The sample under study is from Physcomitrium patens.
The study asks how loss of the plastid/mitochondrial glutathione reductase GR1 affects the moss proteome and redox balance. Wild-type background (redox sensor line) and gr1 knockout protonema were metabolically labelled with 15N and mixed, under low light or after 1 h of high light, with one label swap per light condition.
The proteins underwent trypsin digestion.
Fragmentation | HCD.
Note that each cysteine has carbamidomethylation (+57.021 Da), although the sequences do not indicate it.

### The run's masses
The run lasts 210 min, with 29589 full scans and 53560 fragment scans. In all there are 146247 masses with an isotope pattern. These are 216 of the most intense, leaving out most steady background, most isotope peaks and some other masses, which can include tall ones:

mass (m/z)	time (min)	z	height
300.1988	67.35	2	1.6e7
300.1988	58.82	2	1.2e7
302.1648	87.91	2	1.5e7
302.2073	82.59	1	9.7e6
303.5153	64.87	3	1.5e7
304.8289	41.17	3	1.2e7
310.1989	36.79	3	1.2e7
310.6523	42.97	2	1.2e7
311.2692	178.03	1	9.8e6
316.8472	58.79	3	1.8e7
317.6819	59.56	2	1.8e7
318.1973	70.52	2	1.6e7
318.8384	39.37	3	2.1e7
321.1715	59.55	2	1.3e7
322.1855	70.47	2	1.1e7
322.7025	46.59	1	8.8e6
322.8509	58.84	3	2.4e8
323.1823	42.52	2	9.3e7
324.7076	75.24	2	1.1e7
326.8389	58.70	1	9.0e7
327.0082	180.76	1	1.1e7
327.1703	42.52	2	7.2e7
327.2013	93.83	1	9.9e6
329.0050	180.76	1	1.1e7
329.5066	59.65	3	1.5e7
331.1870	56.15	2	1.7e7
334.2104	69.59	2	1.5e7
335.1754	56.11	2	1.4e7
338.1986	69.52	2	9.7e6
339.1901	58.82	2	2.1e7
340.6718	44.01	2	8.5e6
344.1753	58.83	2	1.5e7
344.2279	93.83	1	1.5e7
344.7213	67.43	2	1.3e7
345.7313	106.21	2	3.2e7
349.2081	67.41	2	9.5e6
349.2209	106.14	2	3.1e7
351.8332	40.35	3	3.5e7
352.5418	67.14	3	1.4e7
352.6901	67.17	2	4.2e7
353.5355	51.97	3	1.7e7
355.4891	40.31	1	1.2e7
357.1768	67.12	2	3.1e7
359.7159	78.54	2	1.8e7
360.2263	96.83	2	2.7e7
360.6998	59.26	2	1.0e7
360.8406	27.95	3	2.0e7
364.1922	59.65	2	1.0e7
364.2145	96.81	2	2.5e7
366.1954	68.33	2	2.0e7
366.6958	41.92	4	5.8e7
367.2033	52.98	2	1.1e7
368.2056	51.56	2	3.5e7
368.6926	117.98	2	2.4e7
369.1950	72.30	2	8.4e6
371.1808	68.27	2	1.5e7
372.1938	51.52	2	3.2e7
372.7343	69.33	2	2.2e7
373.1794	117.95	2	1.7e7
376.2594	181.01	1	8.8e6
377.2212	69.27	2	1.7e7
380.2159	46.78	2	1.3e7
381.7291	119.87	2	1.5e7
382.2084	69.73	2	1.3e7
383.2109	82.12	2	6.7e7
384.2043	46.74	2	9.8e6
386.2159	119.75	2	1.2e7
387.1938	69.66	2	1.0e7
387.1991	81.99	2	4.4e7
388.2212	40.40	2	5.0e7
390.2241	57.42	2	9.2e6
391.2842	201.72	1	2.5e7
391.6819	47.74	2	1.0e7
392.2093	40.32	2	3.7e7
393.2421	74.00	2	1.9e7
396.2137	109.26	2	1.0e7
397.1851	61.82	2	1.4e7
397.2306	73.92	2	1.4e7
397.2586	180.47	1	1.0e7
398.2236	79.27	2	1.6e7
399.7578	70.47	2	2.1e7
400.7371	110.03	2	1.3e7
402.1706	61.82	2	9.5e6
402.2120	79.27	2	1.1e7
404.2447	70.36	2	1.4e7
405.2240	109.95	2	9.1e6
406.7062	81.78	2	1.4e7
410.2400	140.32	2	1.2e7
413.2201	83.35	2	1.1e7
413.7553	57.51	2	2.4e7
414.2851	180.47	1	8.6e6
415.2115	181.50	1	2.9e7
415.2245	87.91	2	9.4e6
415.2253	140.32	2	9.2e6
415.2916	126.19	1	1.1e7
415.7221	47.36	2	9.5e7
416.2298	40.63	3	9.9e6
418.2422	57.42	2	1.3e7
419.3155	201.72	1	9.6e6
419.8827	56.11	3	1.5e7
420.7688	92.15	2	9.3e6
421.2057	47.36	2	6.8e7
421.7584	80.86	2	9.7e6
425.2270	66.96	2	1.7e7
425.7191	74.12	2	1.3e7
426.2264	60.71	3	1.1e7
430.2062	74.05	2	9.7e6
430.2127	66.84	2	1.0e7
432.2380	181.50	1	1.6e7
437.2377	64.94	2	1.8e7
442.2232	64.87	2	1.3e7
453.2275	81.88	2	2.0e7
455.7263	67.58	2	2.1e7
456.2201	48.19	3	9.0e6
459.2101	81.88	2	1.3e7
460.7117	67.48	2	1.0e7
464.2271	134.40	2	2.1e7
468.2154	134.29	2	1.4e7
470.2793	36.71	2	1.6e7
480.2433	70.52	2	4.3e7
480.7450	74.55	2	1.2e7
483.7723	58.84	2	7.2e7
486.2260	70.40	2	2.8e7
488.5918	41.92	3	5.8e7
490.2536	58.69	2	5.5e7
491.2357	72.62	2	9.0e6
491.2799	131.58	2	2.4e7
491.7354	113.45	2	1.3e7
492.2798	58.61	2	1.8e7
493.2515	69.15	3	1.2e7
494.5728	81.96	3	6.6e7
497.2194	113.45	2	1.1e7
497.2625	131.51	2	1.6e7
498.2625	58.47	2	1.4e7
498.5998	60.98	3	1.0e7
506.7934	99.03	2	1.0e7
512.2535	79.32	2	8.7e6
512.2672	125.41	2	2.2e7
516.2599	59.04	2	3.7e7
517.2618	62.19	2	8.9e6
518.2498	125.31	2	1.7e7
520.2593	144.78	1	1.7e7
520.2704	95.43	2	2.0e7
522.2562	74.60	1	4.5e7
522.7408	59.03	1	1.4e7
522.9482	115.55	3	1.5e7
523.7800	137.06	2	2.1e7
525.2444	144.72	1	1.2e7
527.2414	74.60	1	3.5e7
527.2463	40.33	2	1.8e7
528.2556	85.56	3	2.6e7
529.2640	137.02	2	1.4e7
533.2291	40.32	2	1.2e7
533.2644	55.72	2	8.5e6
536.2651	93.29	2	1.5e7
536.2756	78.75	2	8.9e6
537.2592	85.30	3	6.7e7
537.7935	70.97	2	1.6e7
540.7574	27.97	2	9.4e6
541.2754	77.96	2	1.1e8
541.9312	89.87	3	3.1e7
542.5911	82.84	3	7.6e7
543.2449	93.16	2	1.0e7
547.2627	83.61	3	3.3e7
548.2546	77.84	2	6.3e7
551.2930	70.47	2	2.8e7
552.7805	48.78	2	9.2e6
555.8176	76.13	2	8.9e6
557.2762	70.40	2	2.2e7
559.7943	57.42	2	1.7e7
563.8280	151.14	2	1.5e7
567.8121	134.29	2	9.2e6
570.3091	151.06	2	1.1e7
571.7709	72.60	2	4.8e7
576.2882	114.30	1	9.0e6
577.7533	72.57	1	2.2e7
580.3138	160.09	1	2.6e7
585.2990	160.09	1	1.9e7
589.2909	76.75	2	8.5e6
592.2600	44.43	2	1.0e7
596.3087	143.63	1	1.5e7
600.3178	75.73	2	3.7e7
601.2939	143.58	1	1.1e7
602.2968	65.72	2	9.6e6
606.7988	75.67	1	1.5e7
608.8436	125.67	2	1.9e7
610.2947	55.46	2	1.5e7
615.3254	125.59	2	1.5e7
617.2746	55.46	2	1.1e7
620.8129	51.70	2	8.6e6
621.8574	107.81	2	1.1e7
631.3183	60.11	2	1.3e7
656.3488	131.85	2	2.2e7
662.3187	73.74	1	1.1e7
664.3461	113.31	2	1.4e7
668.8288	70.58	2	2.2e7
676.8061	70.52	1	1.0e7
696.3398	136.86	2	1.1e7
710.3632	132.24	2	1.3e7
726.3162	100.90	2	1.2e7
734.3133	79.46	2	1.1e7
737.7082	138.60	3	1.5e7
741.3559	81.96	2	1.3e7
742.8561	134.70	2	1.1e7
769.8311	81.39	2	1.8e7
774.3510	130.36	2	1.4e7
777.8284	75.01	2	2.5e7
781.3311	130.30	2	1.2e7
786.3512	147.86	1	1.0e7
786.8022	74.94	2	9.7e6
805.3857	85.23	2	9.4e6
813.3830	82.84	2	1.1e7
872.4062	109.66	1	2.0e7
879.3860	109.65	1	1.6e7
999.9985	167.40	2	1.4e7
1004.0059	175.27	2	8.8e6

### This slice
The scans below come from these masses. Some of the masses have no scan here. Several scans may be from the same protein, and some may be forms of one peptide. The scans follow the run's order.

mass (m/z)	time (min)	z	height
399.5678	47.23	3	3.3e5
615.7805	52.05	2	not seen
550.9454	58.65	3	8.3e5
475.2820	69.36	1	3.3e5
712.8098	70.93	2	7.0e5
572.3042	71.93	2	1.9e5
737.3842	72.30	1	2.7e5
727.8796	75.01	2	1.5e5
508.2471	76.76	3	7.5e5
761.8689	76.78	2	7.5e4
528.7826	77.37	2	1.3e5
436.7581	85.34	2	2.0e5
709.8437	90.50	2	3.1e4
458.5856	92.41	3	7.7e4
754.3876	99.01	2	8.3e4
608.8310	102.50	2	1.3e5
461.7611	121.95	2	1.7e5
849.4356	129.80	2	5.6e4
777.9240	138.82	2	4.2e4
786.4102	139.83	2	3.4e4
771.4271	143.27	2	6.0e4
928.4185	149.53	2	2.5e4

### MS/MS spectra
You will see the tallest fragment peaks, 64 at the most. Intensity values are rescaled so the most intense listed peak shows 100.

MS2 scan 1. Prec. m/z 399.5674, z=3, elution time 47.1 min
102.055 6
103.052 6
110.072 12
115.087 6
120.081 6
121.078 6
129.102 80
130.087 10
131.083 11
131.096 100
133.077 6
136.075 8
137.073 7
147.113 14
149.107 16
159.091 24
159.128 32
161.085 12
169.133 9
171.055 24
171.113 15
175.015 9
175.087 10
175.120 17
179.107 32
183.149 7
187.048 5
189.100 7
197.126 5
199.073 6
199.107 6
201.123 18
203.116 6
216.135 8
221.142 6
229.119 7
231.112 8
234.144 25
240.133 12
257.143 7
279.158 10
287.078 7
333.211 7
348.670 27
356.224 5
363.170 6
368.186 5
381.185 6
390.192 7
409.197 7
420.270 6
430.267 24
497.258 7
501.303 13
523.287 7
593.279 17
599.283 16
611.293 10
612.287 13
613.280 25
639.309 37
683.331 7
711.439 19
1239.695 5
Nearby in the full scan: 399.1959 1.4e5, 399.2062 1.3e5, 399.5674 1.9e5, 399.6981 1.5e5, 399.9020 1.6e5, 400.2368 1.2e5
Peptide call: VEEKPIAPVSK (prob. 99%)
Peaks accounted for:
102.055 6 E immonium
103.052 6 unknown
110.072 12 unknown
115.087 6 unknown
120.081 6 unknown
121.078 6 unknown
129.102 80 y1-H2O
130.087 10 y1-NH3
131.083 11 unknown
131.096 100 unknown
133.077 6 unknown
136.075 8 unknown
137.073 7 unknown
147.113 14 y1
149.107 16 unknown
159.091 24 unknown
159.128 32 unknown
161.085 12 unknown
169.133 9 unknown
171.055 24 unknown
171.113 15 unknown
175.015 9 unknown
175.087 10 unknown
175.120 17 unknown
179.107 32 unknown
183.149 7 unknown
187.048 5 unknown
189.100 7 unknown
197.126 5 unknown
199.073 6 unknown
199.107 6 unknown
201.123 18 a2
203.116 6 unknown
216.135 8 y2-H2O
221.142 6 unknown
229.119 7 b2
231.112 8 unknown
234.144 25 y2
240.133 12 unknown
257.143 7 unknown
279.158 10 unknown
287.078 7 unknown
333.211 7 y3
348.670 27 unknown
356.224 5 y7++
363.170 6 unknown
368.186 5 unknown
381.185 6 unknown
390.192 7 unknown
409.197 7 unknown
420.270 6 y8++
430.267 24 y4
497.258 7 unknown
501.303 13 y5
523.287 7 unknown
593.279 17 unknown
599.283 16 unknown
611.293 10 unknown
612.287 13 unknown
613.280 25 unknown
639.309 37 unknown
683.331 7 unknown
711.439 19 y7
1239.695 5 unknown

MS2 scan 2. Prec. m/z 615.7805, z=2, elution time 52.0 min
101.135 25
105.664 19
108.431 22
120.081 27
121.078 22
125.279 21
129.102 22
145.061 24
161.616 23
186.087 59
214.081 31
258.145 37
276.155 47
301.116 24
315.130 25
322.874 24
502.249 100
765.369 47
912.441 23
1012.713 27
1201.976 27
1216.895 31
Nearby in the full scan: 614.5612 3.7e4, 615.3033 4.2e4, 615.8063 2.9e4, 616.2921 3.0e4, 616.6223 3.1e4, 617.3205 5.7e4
Peptide call: SGSSFSSSVEEK (prob. 90%)
Peaks accounted for:
101.135 25 unknown
105.664 19 unknown
108.431 22 unknown
120.081 27 F immonium
121.078 22 unknown
125.279 21 unknown
129.102 22 y1-H2O
145.061 24 b2
161.616 23 unknown
186.087 59 unknown
214.081 31 b3-H2O
258.145 37 y2-H2O
276.155 47 y2
301.116 24 b4-H2O
315.130 25 unknown
322.874 24 unknown
502.249 100 unknown
765.369 47 y7
912.441 23 y8
1012.713 27 unknown
1201.976 27 unknown
1216.895 31 unknown

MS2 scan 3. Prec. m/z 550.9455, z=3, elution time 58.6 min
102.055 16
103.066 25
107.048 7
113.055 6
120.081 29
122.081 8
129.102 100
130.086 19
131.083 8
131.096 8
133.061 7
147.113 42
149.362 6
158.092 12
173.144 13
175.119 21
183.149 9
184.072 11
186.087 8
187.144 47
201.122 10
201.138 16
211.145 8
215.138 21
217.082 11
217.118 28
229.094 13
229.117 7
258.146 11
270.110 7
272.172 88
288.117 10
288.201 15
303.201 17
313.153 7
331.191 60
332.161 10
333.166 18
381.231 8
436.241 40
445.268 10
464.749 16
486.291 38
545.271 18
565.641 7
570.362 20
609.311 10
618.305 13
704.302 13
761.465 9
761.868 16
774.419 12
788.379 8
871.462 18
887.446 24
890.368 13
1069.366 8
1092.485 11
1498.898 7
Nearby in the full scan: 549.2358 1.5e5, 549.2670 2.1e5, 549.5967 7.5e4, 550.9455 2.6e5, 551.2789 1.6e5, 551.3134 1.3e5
Peptide call: KTDATEEDFKPIEK (prob. 90%)
Peaks accounted for:
102.055 16 E immonium
103.066 25 unknown
107.048 7 unknown
113.055 6 unknown
120.081 29 F immonium
122.081 8 unknown
129.102 100 y1-H2O
130.086 19 y1-NH3
131.083 8 unknown
131.096 8 unknown
133.061 7 unknown
147.113 42 y1
149.362 6 unknown
158.092 12 unknown
173.144 13 unknown
175.119 21 unknown
183.149 9 unknown
184.072 11 unknown
186.087 8 unknown
187.144 47 unknown
201.122 10 unknown
201.138 16 unknown
211.145 8 unknown
215.138 21 unknown
217.082 11 unknown
217.118 28 unknown
229.094 13 unknown
229.117 7 unknown
258.146 11 y2-H2O
270.110 7 int TDA-H2O
272.172 88 unknown
288.117 10 int TDA
288.201 15 unknown
303.201 17 unknown
313.153 7 unknown
331.191 60 unknown
332.161 10 unknown
333.166 18 unknown
381.231 8 y6++
436.241 40 unknown
445.268 10 unknown
464.749 16 unknown
486.291 38 y4
545.271 18 prec-NH3+++
565.641 7 unknown
570.362 20 unknown
609.311 10 y10-H2O++
618.305 13 y10++
704.302 13 unknown
761.465 9 y6
761.868 16 y13++
774.419 12 unknown
788.379 8 unknown
871.462 18 unknown
887.446 24 unknown
890.368 13 b8
1069.366 8 unknown
1092.485 11 unknown
1498.898 7 unknown

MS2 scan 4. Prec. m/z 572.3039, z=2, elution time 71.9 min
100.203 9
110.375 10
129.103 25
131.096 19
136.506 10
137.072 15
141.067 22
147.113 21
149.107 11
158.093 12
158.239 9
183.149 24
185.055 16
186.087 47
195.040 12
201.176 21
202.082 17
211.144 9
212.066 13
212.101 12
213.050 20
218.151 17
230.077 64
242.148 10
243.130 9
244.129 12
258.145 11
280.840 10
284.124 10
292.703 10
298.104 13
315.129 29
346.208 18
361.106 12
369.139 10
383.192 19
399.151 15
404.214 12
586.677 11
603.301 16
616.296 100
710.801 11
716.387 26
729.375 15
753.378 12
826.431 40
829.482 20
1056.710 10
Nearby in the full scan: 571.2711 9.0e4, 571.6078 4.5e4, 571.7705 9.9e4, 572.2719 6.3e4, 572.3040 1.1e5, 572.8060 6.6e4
Peptide call: ANELLQEAQK (prob. 99%)
Peaks accounted for:
100.203 9 unknown
110.375 10 unknown
129.103 25 y1-H2O
131.096 19 unknown
136.506 10 unknown
137.072 15 unknown
141.067 22 unknown
147.113 21 y1
149.107 11 unknown
158.093 12 a2
158.239 9 unknown
183.149 24 unknown
185.055 16 unknown
186.087 47 b2
195.040 12 unknown
201.176 21 unknown
202.082 17 unknown
211.144 9 unknown
212.066 13 unknown
212.101 12 unknown
213.050 20 unknown
218.151 17 unknown
230.077 64 unknown
242.148 10 unknown
243.130 9 unknown
244.129 12 unknown
258.145 11 y2-NH3
280.840 10 unknown
284.124 10 unknown
292.703 10 unknown
298.104 13 b3-NH3
315.129 29 b3
346.208 18 y3
361.106 12 unknown
369.139 10 unknown
383.192 19 unknown
399.151 15 unknown
404.214 12 unknown
586.677 11 unknown
603.301 16 y5
616.296 100 unknown
710.801 11 unknown
716.387 26 y6
729.375 15 unknown
753.378 12 unknown
826.431 40 unknown
829.482 20 y7
1056.710 10 unknown

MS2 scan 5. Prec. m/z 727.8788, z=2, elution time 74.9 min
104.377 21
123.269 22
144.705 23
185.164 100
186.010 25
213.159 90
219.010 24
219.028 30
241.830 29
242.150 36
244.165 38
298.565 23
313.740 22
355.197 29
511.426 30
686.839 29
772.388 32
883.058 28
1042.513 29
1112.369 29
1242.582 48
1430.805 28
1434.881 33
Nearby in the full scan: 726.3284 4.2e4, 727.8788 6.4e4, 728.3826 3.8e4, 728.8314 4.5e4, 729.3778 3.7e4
Peptide call: LVAEGNVAAQEEPK (prob. 90%)
Peaks accounted for:
104.377 21 unknown
123.269 22 unknown
144.705 23 unknown
185.164 100 a2
186.010 25 unknown
213.159 90 b2
219.010 24 unknown
219.028 30 unknown
241.830 29 unknown
242.150 36 int VAA
244.165 38 y2
298.565 23 unknown
313.740 22 unknown
355.197 29 y3-H2O
511.426 30 unknown
686.839 29 unknown
772.388 32 y7
883.058 28 unknown
1042.513 29 y10
1112.369 29 unknown
1242.582 48 y12
1430.805 28 unknown
1434.881 33 unknown

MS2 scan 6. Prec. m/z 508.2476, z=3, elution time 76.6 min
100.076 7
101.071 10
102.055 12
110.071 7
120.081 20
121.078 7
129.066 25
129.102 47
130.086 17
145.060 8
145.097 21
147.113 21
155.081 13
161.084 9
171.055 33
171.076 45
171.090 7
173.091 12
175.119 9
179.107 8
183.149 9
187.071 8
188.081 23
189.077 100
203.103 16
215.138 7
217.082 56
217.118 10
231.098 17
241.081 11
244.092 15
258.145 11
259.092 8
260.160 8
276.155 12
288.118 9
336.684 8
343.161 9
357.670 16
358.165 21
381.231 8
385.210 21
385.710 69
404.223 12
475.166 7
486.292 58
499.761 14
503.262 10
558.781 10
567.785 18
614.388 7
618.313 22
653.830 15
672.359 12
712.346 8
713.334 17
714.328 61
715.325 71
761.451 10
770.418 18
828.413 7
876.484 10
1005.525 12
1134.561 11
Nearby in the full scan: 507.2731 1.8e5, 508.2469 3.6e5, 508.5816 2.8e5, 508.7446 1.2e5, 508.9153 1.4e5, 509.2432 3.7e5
Relative to scan 3, this peptide measures about 128.09 Da lighter. Shared peaks include scan 3's y1, y4, y6, y6++ and y10++.
Peptide call: TDATEEDFKPIEK (prob. 99%)
Peaks accounted for:
100.076 7 unknown
101.071 10 unknown
102.055 12 E immonium
110.071 7 unknown
120.081 20 F immonium
121.078 7 unknown
129.066 25 unknown
129.102 47 y1-H2O
130.086 17 y1-NH3
145.060 8 unknown
145.097 21 unknown
147.113 21 y1
155.081 13 unknown
161.084 9 unknown
171.055 33 unknown
171.076 45 unknown
171.090 7 unknown
173.091 12 unknown
175.119 9 unknown
179.107 8 unknown
183.149 9 unknown
187.071 8 unknown
188.081 23 unknown
189.077 100 unknown
203.103 16 unknown
215.138 7 unknown
217.082 56 b2
217.118 10 unknown
231.098 17 unknown
241.081 11 unknown
244.092 15 unknown
258.145 11 y2-H2O
259.092 8 unknown
260.160 8 unknown
276.155 12 y2
288.118 9 b3
336.684 8 unknown
343.161 9 unknown
357.670 16 unknown
358.165 21 unknown
381.231 8 y6++
385.210 21 unknown
385.710 69 unknown
404.223 12 unknown
475.166 7 int TEED
486.292 58 y4
499.761 14 unknown
503.262 10 y8++
558.781 10 y9-H2O++
567.785 18 y9++
614.388 7 y5
618.313 22 y10++
653.830 15 y11++
672.359 12 unknown
712.346 8 unknown
713.334 17 unknown
714.328 61 unknown
715.325 71 unknown
761.451 10 y6
770.418 18 unknown
828.413 7 unknown
876.484 10 y7
1005.525 12 y8
1134.561 11 y9

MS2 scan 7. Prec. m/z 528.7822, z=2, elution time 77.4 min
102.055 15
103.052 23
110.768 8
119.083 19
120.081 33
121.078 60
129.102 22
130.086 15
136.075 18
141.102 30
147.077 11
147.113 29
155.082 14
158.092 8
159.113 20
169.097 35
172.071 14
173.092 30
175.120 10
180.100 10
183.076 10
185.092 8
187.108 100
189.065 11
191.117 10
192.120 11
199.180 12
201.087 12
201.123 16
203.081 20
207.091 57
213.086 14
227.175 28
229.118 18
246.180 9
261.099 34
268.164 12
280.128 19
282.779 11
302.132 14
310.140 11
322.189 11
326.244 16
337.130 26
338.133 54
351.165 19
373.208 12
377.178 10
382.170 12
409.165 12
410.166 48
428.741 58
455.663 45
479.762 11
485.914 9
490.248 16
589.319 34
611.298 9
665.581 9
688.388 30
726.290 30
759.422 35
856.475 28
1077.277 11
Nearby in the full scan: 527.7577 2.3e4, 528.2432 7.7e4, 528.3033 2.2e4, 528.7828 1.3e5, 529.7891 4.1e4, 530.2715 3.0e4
Peptide call: EAPAVVDEVK (prob. 99%)
Peaks accounted for:
102.055 15 a1
103.052 23 unknown
110.768 8 unknown
119.083 19 unknown
120.081 33 unknown
121.078 60 unknown
129.102 22 y1-H2O
130.086 15 y1-NH3
136.075 18 unknown
141.102 30 unknown
147.077 11 unknown
147.113 29 y1
155.082 14 unknown
158.092 8 unknown
159.113 20 unknown
169.097 35 unknown
172.071 14 unknown
173.092 30 a2
175.120 10 unknown
180.100 10 unknown
183.076 10 b2-H2O
185.092 8 unknown
187.108 100 unknown
189.065 11 unknown
191.117 10 unknown
192.120 11 unknown
199.180 12 unknown
201.087 12 b2
201.123 16 unknown
203.081 20 unknown
207.091 57 unknown
213.086 14 unknown
227.175 28 unknown
229.118 18 unknown
246.180 9 y2
261.099 34 unknown
268.164 12 int PAV
280.128 19 b3-H2O
282.779 11 unknown
302.132 14 unknown
310.140 11 unknown
322.189 11 unknown
326.244 16 unknown
337.130 26 unknown
338.133 54 unknown
351.165 19 b4-H2O
373.208 12 unknown
377.178 10 unknown
382.170 12 unknown
409.165 12 unknown
410.166 48 unknown
428.741 58 y8++
455.663 45 unknown
479.762 11 unknown
485.914 9 unknown
490.248 16 y4
589.319 34 y5
611.298 9 int PAVVDE
665.581 9 unknown
688.388 30 y6
726.290 30 unknown
759.422 35 y7
856.475 28 y8
1077.277 11 unknown

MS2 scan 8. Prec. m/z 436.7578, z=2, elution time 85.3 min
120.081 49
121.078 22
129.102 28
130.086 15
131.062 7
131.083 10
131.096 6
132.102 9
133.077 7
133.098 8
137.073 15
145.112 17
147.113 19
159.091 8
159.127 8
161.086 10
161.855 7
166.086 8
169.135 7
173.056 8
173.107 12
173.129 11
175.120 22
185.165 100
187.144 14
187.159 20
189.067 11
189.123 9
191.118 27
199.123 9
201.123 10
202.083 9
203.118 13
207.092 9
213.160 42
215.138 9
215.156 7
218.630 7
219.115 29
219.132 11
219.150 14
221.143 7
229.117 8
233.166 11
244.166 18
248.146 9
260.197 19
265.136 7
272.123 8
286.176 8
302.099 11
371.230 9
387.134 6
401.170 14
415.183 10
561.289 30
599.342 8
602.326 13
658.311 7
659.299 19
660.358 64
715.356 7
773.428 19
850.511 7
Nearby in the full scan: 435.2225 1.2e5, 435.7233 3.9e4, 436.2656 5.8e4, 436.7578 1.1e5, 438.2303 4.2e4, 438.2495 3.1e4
Peptide call: VLVGDELK (prob. 98%)
Peaks accounted for:
120.081 49 unknown
121.078 22 unknown
129.102 28 y1-H2O
130.086 15 y1-NH3
131.062 7 unknown
131.083 10 unknown
131.096 6 unknown
132.102 9 unknown
133.077 7 unknown
133.098 8 unknown
137.073 15 unknown
145.112 17 unknown
147.113 19 y1
159.091 8 unknown
159.127 8 unknown
161.086 10 unknown
161.855 7 unknown
166.086 8 unknown
169.135 7 unknown
173.056 8 unknown
173.107 12 unknown
173.129 11 unknown
175.120 22 unknown
185.165 100 a2
187.144 14 unknown
187.159 20 unknown
189.067 11 unknown
189.123 9 unknown
191.118 27 unknown
199.123 9 unknown
201.123 10 unknown
202.083 9 unknown
203.118 13 unknown
207.092 9 unknown
213.160 42 b2
215.138 9 unknown
215.156 7 unknown
218.630 7 unknown
219.115 29 unknown
219.132 11 unknown
219.150 14 unknown
221.143 7 unknown
229.117 8 unknown
233.166 11 unknown
244.166 18 unknown
248.146 9 unknown
260.197 19 y2
265.136 7 unknown
272.123 8 int VGD
286.176 8 unknown
302.099 11 int GDE
371.230 9 y3-H2O
387.134 6 unknown
401.170 14 int VGDE
415.183 10 int GDEL
561.289 30 y5
599.342 8 unknown
602.326 13 unknown
658.311 7 unknown
659.299 19 unknown
660.358 64 y6
715.356 7 unknown
773.428 19 unknown
850.511 7 unknown

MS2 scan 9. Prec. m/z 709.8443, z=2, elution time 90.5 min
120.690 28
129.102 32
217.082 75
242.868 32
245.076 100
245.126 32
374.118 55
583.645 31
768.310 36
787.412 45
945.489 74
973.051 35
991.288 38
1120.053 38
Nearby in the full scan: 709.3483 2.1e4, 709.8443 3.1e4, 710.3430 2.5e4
Peptide call: DEEVSAPVVEESK picked at isotope +1 (prob. 90%)
Peaks accounted for:
120.690 28 unknown
129.102 32 y1-H2O
217.082 75 a2
242.868 32 unknown
245.076 100 b2
245.126 32 unknown
374.118 55 b3
583.645 31 unknown
768.310 36 unknown
787.412 45 y7
945.489 74 y9
973.051 35 unknown
991.288 38 unknown
1120.053 38 unknown

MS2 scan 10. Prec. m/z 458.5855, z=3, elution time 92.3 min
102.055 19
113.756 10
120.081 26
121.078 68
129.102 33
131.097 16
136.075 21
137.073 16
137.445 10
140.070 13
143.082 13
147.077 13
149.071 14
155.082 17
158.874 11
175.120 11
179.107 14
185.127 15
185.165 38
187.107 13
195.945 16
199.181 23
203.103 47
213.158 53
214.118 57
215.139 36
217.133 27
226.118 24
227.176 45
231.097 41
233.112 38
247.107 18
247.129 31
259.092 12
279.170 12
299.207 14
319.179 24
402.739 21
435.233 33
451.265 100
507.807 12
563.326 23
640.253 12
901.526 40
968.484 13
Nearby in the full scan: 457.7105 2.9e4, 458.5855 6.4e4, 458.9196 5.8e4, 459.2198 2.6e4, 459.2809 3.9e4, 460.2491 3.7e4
Peptide call: TEEIPGALKPYR (prob. 99%)
Peaks accounted for:
102.055 19 E immonium
113.756 10 unknown
120.081 26 unknown
121.078 68 unknown
129.102 33 unknown
131.097 16 unknown
136.075 21 Y immonium
137.073 16 unknown
137.445 10 unknown
140.070 13 unknown
143.082 13 unknown
147.077 13 unknown
149.071 14 unknown
155.082 17 unknown
158.874 11 unknown
175.120 11 y1
179.107 14 unknown
185.127 15 unknown
185.165 38 unknown
187.107 13 unknown
195.945 16 unknown
199.181 23 unknown
203.103 47 a2
213.158 53 unknown
214.118 57 unknown
215.139 36 unknown
217.133 27 unknown
226.118 24 int PGA
227.176 45 unknown
231.097 41 b2
233.112 38 unknown
247.107 18 unknown
247.129 31 unknown
259.092 12 unknown
279.170 12 unknown
299.207 14 unknown
319.179 24 unknown
402.739 21 y7++
435.233 33 y3
451.265 100 y8++
507.807 12 y9++
563.326 23 y4
640.253 12 unknown
901.526 40 y8
968.484 13 unknown

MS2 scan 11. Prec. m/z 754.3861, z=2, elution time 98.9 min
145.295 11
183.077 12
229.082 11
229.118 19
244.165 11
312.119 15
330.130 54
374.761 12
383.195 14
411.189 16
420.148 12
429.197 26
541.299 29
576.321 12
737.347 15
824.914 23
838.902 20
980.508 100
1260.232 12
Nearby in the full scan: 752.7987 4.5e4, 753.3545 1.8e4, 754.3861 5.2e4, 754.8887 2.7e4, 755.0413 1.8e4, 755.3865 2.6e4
Peptide call: EAEVVPEAAAPEAPK (prob. 90%)
Peaks accounted for:
145.295 11 unknown
183.077 12 b2-H2O
229.082 11 unknown
229.118 19 int EV
244.165 11 y2
312.119 15 b3-H2O
330.130 54 b3
374.761 12 unknown
383.195 14 unknown
411.189 16 b4-H2O
420.148 12 unknown
429.197 26 b4
541.299 29 y5
576.321 12 unknown
737.347 15 unknown
824.914 23 unknown
838.902 20 unknown
980.508 100 y10
1260.232 12 unknown

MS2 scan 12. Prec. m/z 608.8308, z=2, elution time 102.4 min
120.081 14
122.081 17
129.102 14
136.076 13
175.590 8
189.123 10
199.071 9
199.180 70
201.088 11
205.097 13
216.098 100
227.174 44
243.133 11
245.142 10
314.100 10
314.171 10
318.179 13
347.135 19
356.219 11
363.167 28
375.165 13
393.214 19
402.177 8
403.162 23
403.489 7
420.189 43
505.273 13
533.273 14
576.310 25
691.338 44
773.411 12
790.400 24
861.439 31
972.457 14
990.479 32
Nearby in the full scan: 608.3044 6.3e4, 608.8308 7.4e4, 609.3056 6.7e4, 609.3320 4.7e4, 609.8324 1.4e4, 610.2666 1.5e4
Peptide call: LLEAVDGTVGSR (prob. 90%)
Peaks accounted for:
120.081 14 unknown
122.081 17 unknown
129.102 14 unknown
136.076 13 unknown
175.590 8 unknown
189.123 10 unknown
199.071 9 unknown
199.180 70 a2
201.088 11 unknown
205.097 13 unknown
216.098 100 unknown
227.174 44 b2
243.133 11 unknown
245.142 10 unknown
314.100 10 unknown
314.171 10 int LEA
318.179 13 unknown
347.135 19 unknown
356.219 11 b3
363.167 28 unknown
375.165 13 unknown
393.214 19 unknown
402.177 8 unknown
403.162 23 unknown
403.489 7 unknown
420.189 43 unknown
505.273 13 unknown
533.273 14 unknown
576.310 25 y6
691.338 44 y7
773.411 12 unknown
790.400 24 y8
861.439 31 y9
972.457 14 y10-H2O
990.479 32 y10

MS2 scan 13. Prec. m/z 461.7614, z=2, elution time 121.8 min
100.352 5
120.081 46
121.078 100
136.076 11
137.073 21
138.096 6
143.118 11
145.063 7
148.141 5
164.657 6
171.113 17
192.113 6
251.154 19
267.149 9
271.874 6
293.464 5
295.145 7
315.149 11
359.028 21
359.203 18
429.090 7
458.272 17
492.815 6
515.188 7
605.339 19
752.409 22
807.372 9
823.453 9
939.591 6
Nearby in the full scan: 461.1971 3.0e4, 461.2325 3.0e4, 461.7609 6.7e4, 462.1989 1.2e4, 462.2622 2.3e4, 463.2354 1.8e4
Peptide call: VAFFVPSR (prob. 99%)
Peaks accounted for:
100.352 5 unknown
120.081 46 F immonium
121.078 100 unknown
136.076 11 unknown
137.073 21 unknown
138.096 6 unknown
143.118 11 a2
145.063 7 unknown
148.141 5 unknown
164.657 6 unknown
171.113 17 b2
192.113 6 unknown
251.154 19 unknown
267.149 9 unknown
271.874 6 unknown
293.464 5 unknown
295.145 7 unknown
315.149 11 unknown
359.028 21 unknown
359.203 18 y3
429.090 7 unknown
458.272 17 y4
492.815 6 unknown
515.188 7 unknown
605.339 19 y5
752.409 22 y6
807.372 9 unknown
823.453 9 y7
939.591 6 unknown

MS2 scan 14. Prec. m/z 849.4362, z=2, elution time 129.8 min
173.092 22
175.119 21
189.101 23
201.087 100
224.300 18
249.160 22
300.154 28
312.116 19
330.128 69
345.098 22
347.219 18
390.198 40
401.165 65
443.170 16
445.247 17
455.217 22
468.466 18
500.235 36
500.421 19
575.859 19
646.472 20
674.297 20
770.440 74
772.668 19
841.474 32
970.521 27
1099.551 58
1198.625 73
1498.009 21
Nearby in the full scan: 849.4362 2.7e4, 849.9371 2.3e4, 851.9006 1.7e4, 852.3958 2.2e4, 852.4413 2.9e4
Peptide call: AEEAVVEEAPALVGEGK (prob. 99%)
Peaks accounted for:
173.092 22 a2
175.119 21 unknown
189.101 23 unknown
201.087 100 b2
224.300 18 unknown
249.160 22 unknown
300.154 28 int EAV
312.116 19 b3-H2O
330.128 69 b3
345.098 22 unknown
347.219 18 unknown
390.198 40 y4
401.165 65 b4
443.170 16 unknown
445.247 17 unknown
455.217 22 unknown
468.466 18 unknown
500.235 36 b5
500.421 19 unknown
575.859 19 unknown
646.472 20 unknown
674.297 20 unknown
770.440 74 y8
772.668 19 unknown
841.474 32 y9
970.521 27 y10
1099.551 58 y11
1198.625 73 y12
1498.009 21 unknown

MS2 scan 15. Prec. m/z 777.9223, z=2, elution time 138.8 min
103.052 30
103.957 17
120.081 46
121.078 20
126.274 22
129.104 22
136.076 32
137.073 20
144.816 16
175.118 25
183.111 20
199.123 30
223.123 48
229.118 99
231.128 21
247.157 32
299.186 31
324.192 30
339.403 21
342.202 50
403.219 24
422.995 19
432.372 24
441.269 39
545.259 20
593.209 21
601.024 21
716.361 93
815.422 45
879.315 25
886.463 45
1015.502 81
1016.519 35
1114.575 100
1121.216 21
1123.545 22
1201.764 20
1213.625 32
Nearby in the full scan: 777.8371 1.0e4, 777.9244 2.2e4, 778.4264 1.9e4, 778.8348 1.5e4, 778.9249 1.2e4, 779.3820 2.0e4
Peptide call: EVIVVEAVPEVESR (prob. 99%)
Peaks accounted for:
103.052 30 unknown
103.957 17 unknown
120.081 46 unknown
121.078 20 unknown
126.274 22 unknown
129.104 22 unknown
136.076 32 unknown
137.073 20 unknown
144.816 16 unknown
175.118 25 y1
183.111 20 unknown
199.123 30 unknown
223.123 48 unknown
229.118 99 b2
231.128 21 unknown
247.157 32 unknown
299.186 31 unknown
324.192 30 b3-H2O
339.403 21 unknown
342.202 50 b3
403.219 24 unknown
422.995 19 unknown
432.372 24 unknown
441.269 39 b4
545.259 20 unknown
593.209 21 unknown
601.024 21 unknown
716.361 93 y6
815.422 45 y7
879.315 25 unknown
886.463 45 y8
1015.502 81 y9
1016.519 35 unknown
1114.575 100 y10
1121.216 21 unknown
1123.545 22 unknown
1201.764 20 unknown
1213.625 32 y11

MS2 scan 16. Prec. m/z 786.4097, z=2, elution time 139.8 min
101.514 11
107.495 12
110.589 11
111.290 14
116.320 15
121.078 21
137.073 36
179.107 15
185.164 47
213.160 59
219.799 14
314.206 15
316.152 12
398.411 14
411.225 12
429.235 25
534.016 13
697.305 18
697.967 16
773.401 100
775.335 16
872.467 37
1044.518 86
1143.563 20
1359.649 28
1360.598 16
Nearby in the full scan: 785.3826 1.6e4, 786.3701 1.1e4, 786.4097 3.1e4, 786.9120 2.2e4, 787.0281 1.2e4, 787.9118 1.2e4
Peptide call: VLTDVGDVPIQEMR (prob. 90%)
Peaks accounted for:
101.514 11 unknown
107.495 12 unknown
110.589 11 unknown
111.290 14 unknown
116.320 15 unknown
121.078 21 unknown
137.073 36 unknown
179.107 15 unknown
185.164 47 a2
213.160 59 b2
219.799 14 unknown
314.206 15 b3
316.152 12 int TDV
398.411 14 unknown
411.225 12 b4-H2O
429.235 25 b4
534.016 13 unknown
697.305 18 unknown
697.967 16 unknown
773.401 100 y6
775.335 16 unknown
872.467 37 y7
1044.518 86 y9
1143.563 20 y10
1359.649 28 y12
1360.598 16 unknown

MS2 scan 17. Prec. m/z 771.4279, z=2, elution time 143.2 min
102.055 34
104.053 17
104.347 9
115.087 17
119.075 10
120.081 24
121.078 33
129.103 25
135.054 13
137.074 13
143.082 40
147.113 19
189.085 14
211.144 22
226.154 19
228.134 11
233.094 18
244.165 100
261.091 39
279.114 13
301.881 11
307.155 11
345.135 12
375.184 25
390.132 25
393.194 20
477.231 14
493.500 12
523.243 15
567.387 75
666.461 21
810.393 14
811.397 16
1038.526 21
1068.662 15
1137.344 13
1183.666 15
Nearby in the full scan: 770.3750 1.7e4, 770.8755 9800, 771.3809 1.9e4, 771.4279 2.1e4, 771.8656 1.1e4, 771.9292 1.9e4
Peptide call: AAESDSTTLVPLIPK (prob. 90%)
Peaks accounted for:
102.055 34 E immonium
104.053 17 unknown
104.347 9 unknown
115.087 17 a2
119.075 10 unknown
120.081 24 unknown
121.078 33 unknown
129.103 25 y1-H2O
135.054 13 unknown
137.074 13 unknown
143.082 40 b2
147.113 19 y1
189.085 14 unknown
211.144 22 unknown
226.154 19 y2-H2O
228.134 11 unknown
233.094 18 unknown
244.165 100 y2
261.091 39 unknown
279.114 13 unknown
301.881 11 unknown
307.155 11 unknown
345.135 12 unknown
375.184 25 unknown
390.132 25 unknown
393.194 20 unknown
477.231 14 unknown
493.500 12 unknown
523.243 15 unknown
567.387 75 y5
666.461 21 y6
810.393 14 unknown
811.397 16 unknown
1038.526 21 unknown
1068.662 15 y10
1137.344 13 unknown
1183.666 15 unknown

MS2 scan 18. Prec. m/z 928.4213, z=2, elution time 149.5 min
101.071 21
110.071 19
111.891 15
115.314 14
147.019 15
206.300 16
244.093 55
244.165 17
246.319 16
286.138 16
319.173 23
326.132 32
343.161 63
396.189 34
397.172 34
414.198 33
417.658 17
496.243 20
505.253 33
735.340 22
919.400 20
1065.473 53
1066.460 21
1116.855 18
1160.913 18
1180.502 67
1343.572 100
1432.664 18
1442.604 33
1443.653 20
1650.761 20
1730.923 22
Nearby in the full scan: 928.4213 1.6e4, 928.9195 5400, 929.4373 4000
Peptide call: QDVAVYDGSWTEWGSR (prob. 99%)
Peaks accounted for:
101.071 21 a1
110.071 19 unknown
111.891 15 unknown
115.314 14 unknown
147.019 15 unknown
206.300 16 unknown
244.093 55 b2
244.165 17 unknown
246.319 16 unknown
286.138 16 int DVA
319.173 23 y3
326.132 32 b3-NH3
343.161 63 b3
396.189 34 b4-H2O
397.172 34 b4-NH3
414.198 33 b4
417.658 17 unknown
496.243 20 b5-NH3
505.253 33 y4
735.340 22 y6
919.400 20 unknown
1065.473 53 y9
1066.460 21 unknown
1116.855 18 unknown
1160.913 18 unknown
1180.502 67 y10
1343.572 100 y11
1432.664 18 unknown
1442.604 33 unknown
1443.653 20 unknown
1650.761 20 unknown
1730.923 22 unknown

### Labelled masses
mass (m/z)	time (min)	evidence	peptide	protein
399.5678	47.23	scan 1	VEEKPIAPVSK	Uncharacterized protein (A0A2K1IR35)
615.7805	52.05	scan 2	SGSSFSSSVEEK	Uncharacterized protein (A0A2K1JT76)
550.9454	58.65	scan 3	KTDATEEDFKPIEK	30S ribosomal protein S20, chloroplastic (A0A2K1IH53)
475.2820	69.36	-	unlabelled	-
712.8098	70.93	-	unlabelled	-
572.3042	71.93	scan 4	ANELLQEAQK	Uncharacterized protein (A9SRQ5)
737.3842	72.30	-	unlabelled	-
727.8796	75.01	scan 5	LVAEGNVAAQEEPK	Uncharacterized protein (A0A2K1IR35)
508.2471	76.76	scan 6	TDATEEDFKPIEK	30S ribosomal protein S20, chloroplastic (A0A2K1IH53)
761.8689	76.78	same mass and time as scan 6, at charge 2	TDATEEDFKPIEK	30S ribosomal protein S20, chloroplastic (A0A2K1IH53)
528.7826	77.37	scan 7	EAPAVVDEVK	Uncharacterized protein (A0A2K1IR35)
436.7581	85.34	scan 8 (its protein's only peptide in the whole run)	VLVGDELK	Uncharacterized protein (A0A2K1JV78) (rests on one peptide)
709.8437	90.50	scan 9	DEEVSAPVVEESK picked at isotope +1	Uncharacterized protein (A0A2K1IR35)
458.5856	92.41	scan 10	TEEIPGALKPYR	Large ribosomal subunit protein uL10c (A9TBU0)
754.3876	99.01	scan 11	EAEVVPEAAAPEAPK	Uncharacterized protein (A0A2K1IR35)
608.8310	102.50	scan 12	LLEAVDGTVGSR	Uncharacterized protein (A0A2K1JT76)
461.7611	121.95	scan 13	VAFFVPSR	Predicted protein (A9U4V5)
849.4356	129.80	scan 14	AEEAVVEEAPALVGEGK	Uncharacterized protein (A0A2K1IR35)
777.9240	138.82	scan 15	EVIVVEAVPEVESR	Uncharacterized protein (A0A2K1IR35)
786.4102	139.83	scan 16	VLTDVGDVPIQEMR	arginase (A0A7I4DX40)
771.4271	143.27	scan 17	AAESDSTTLVPLIPK	Uncharacterized protein (A0A2K1IR35)
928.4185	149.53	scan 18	QDVAVYDGSWTEWGSR	Sulfurtransferase (A9SGZ1)

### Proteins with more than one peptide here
- Scans 1, 5, 7, 9, 11, 14, 15 and 17: 8 peptides of Uncharacterized protein (LOC112274277, A0A2K1IR35). These scans cover residues 49-63, 243-253, 273-286, 578-592, 770-786, 1239-1248, 3256-3269 and 3434-3446 of its 3761 residues.
- Scans 2 and 12: 2 peptides of Uncharacterized protein (LOC112288816, A0A2K1JT76). These scans cover residues 341-352 and 360-371 of its 372 residues.
- Scans 3 and 6: 2 peptides of 30S ribosomal protein S20, chloroplastic (LOC112276867, A0A2K1IH53). These scans cover residues 115-128 of its 184 residues.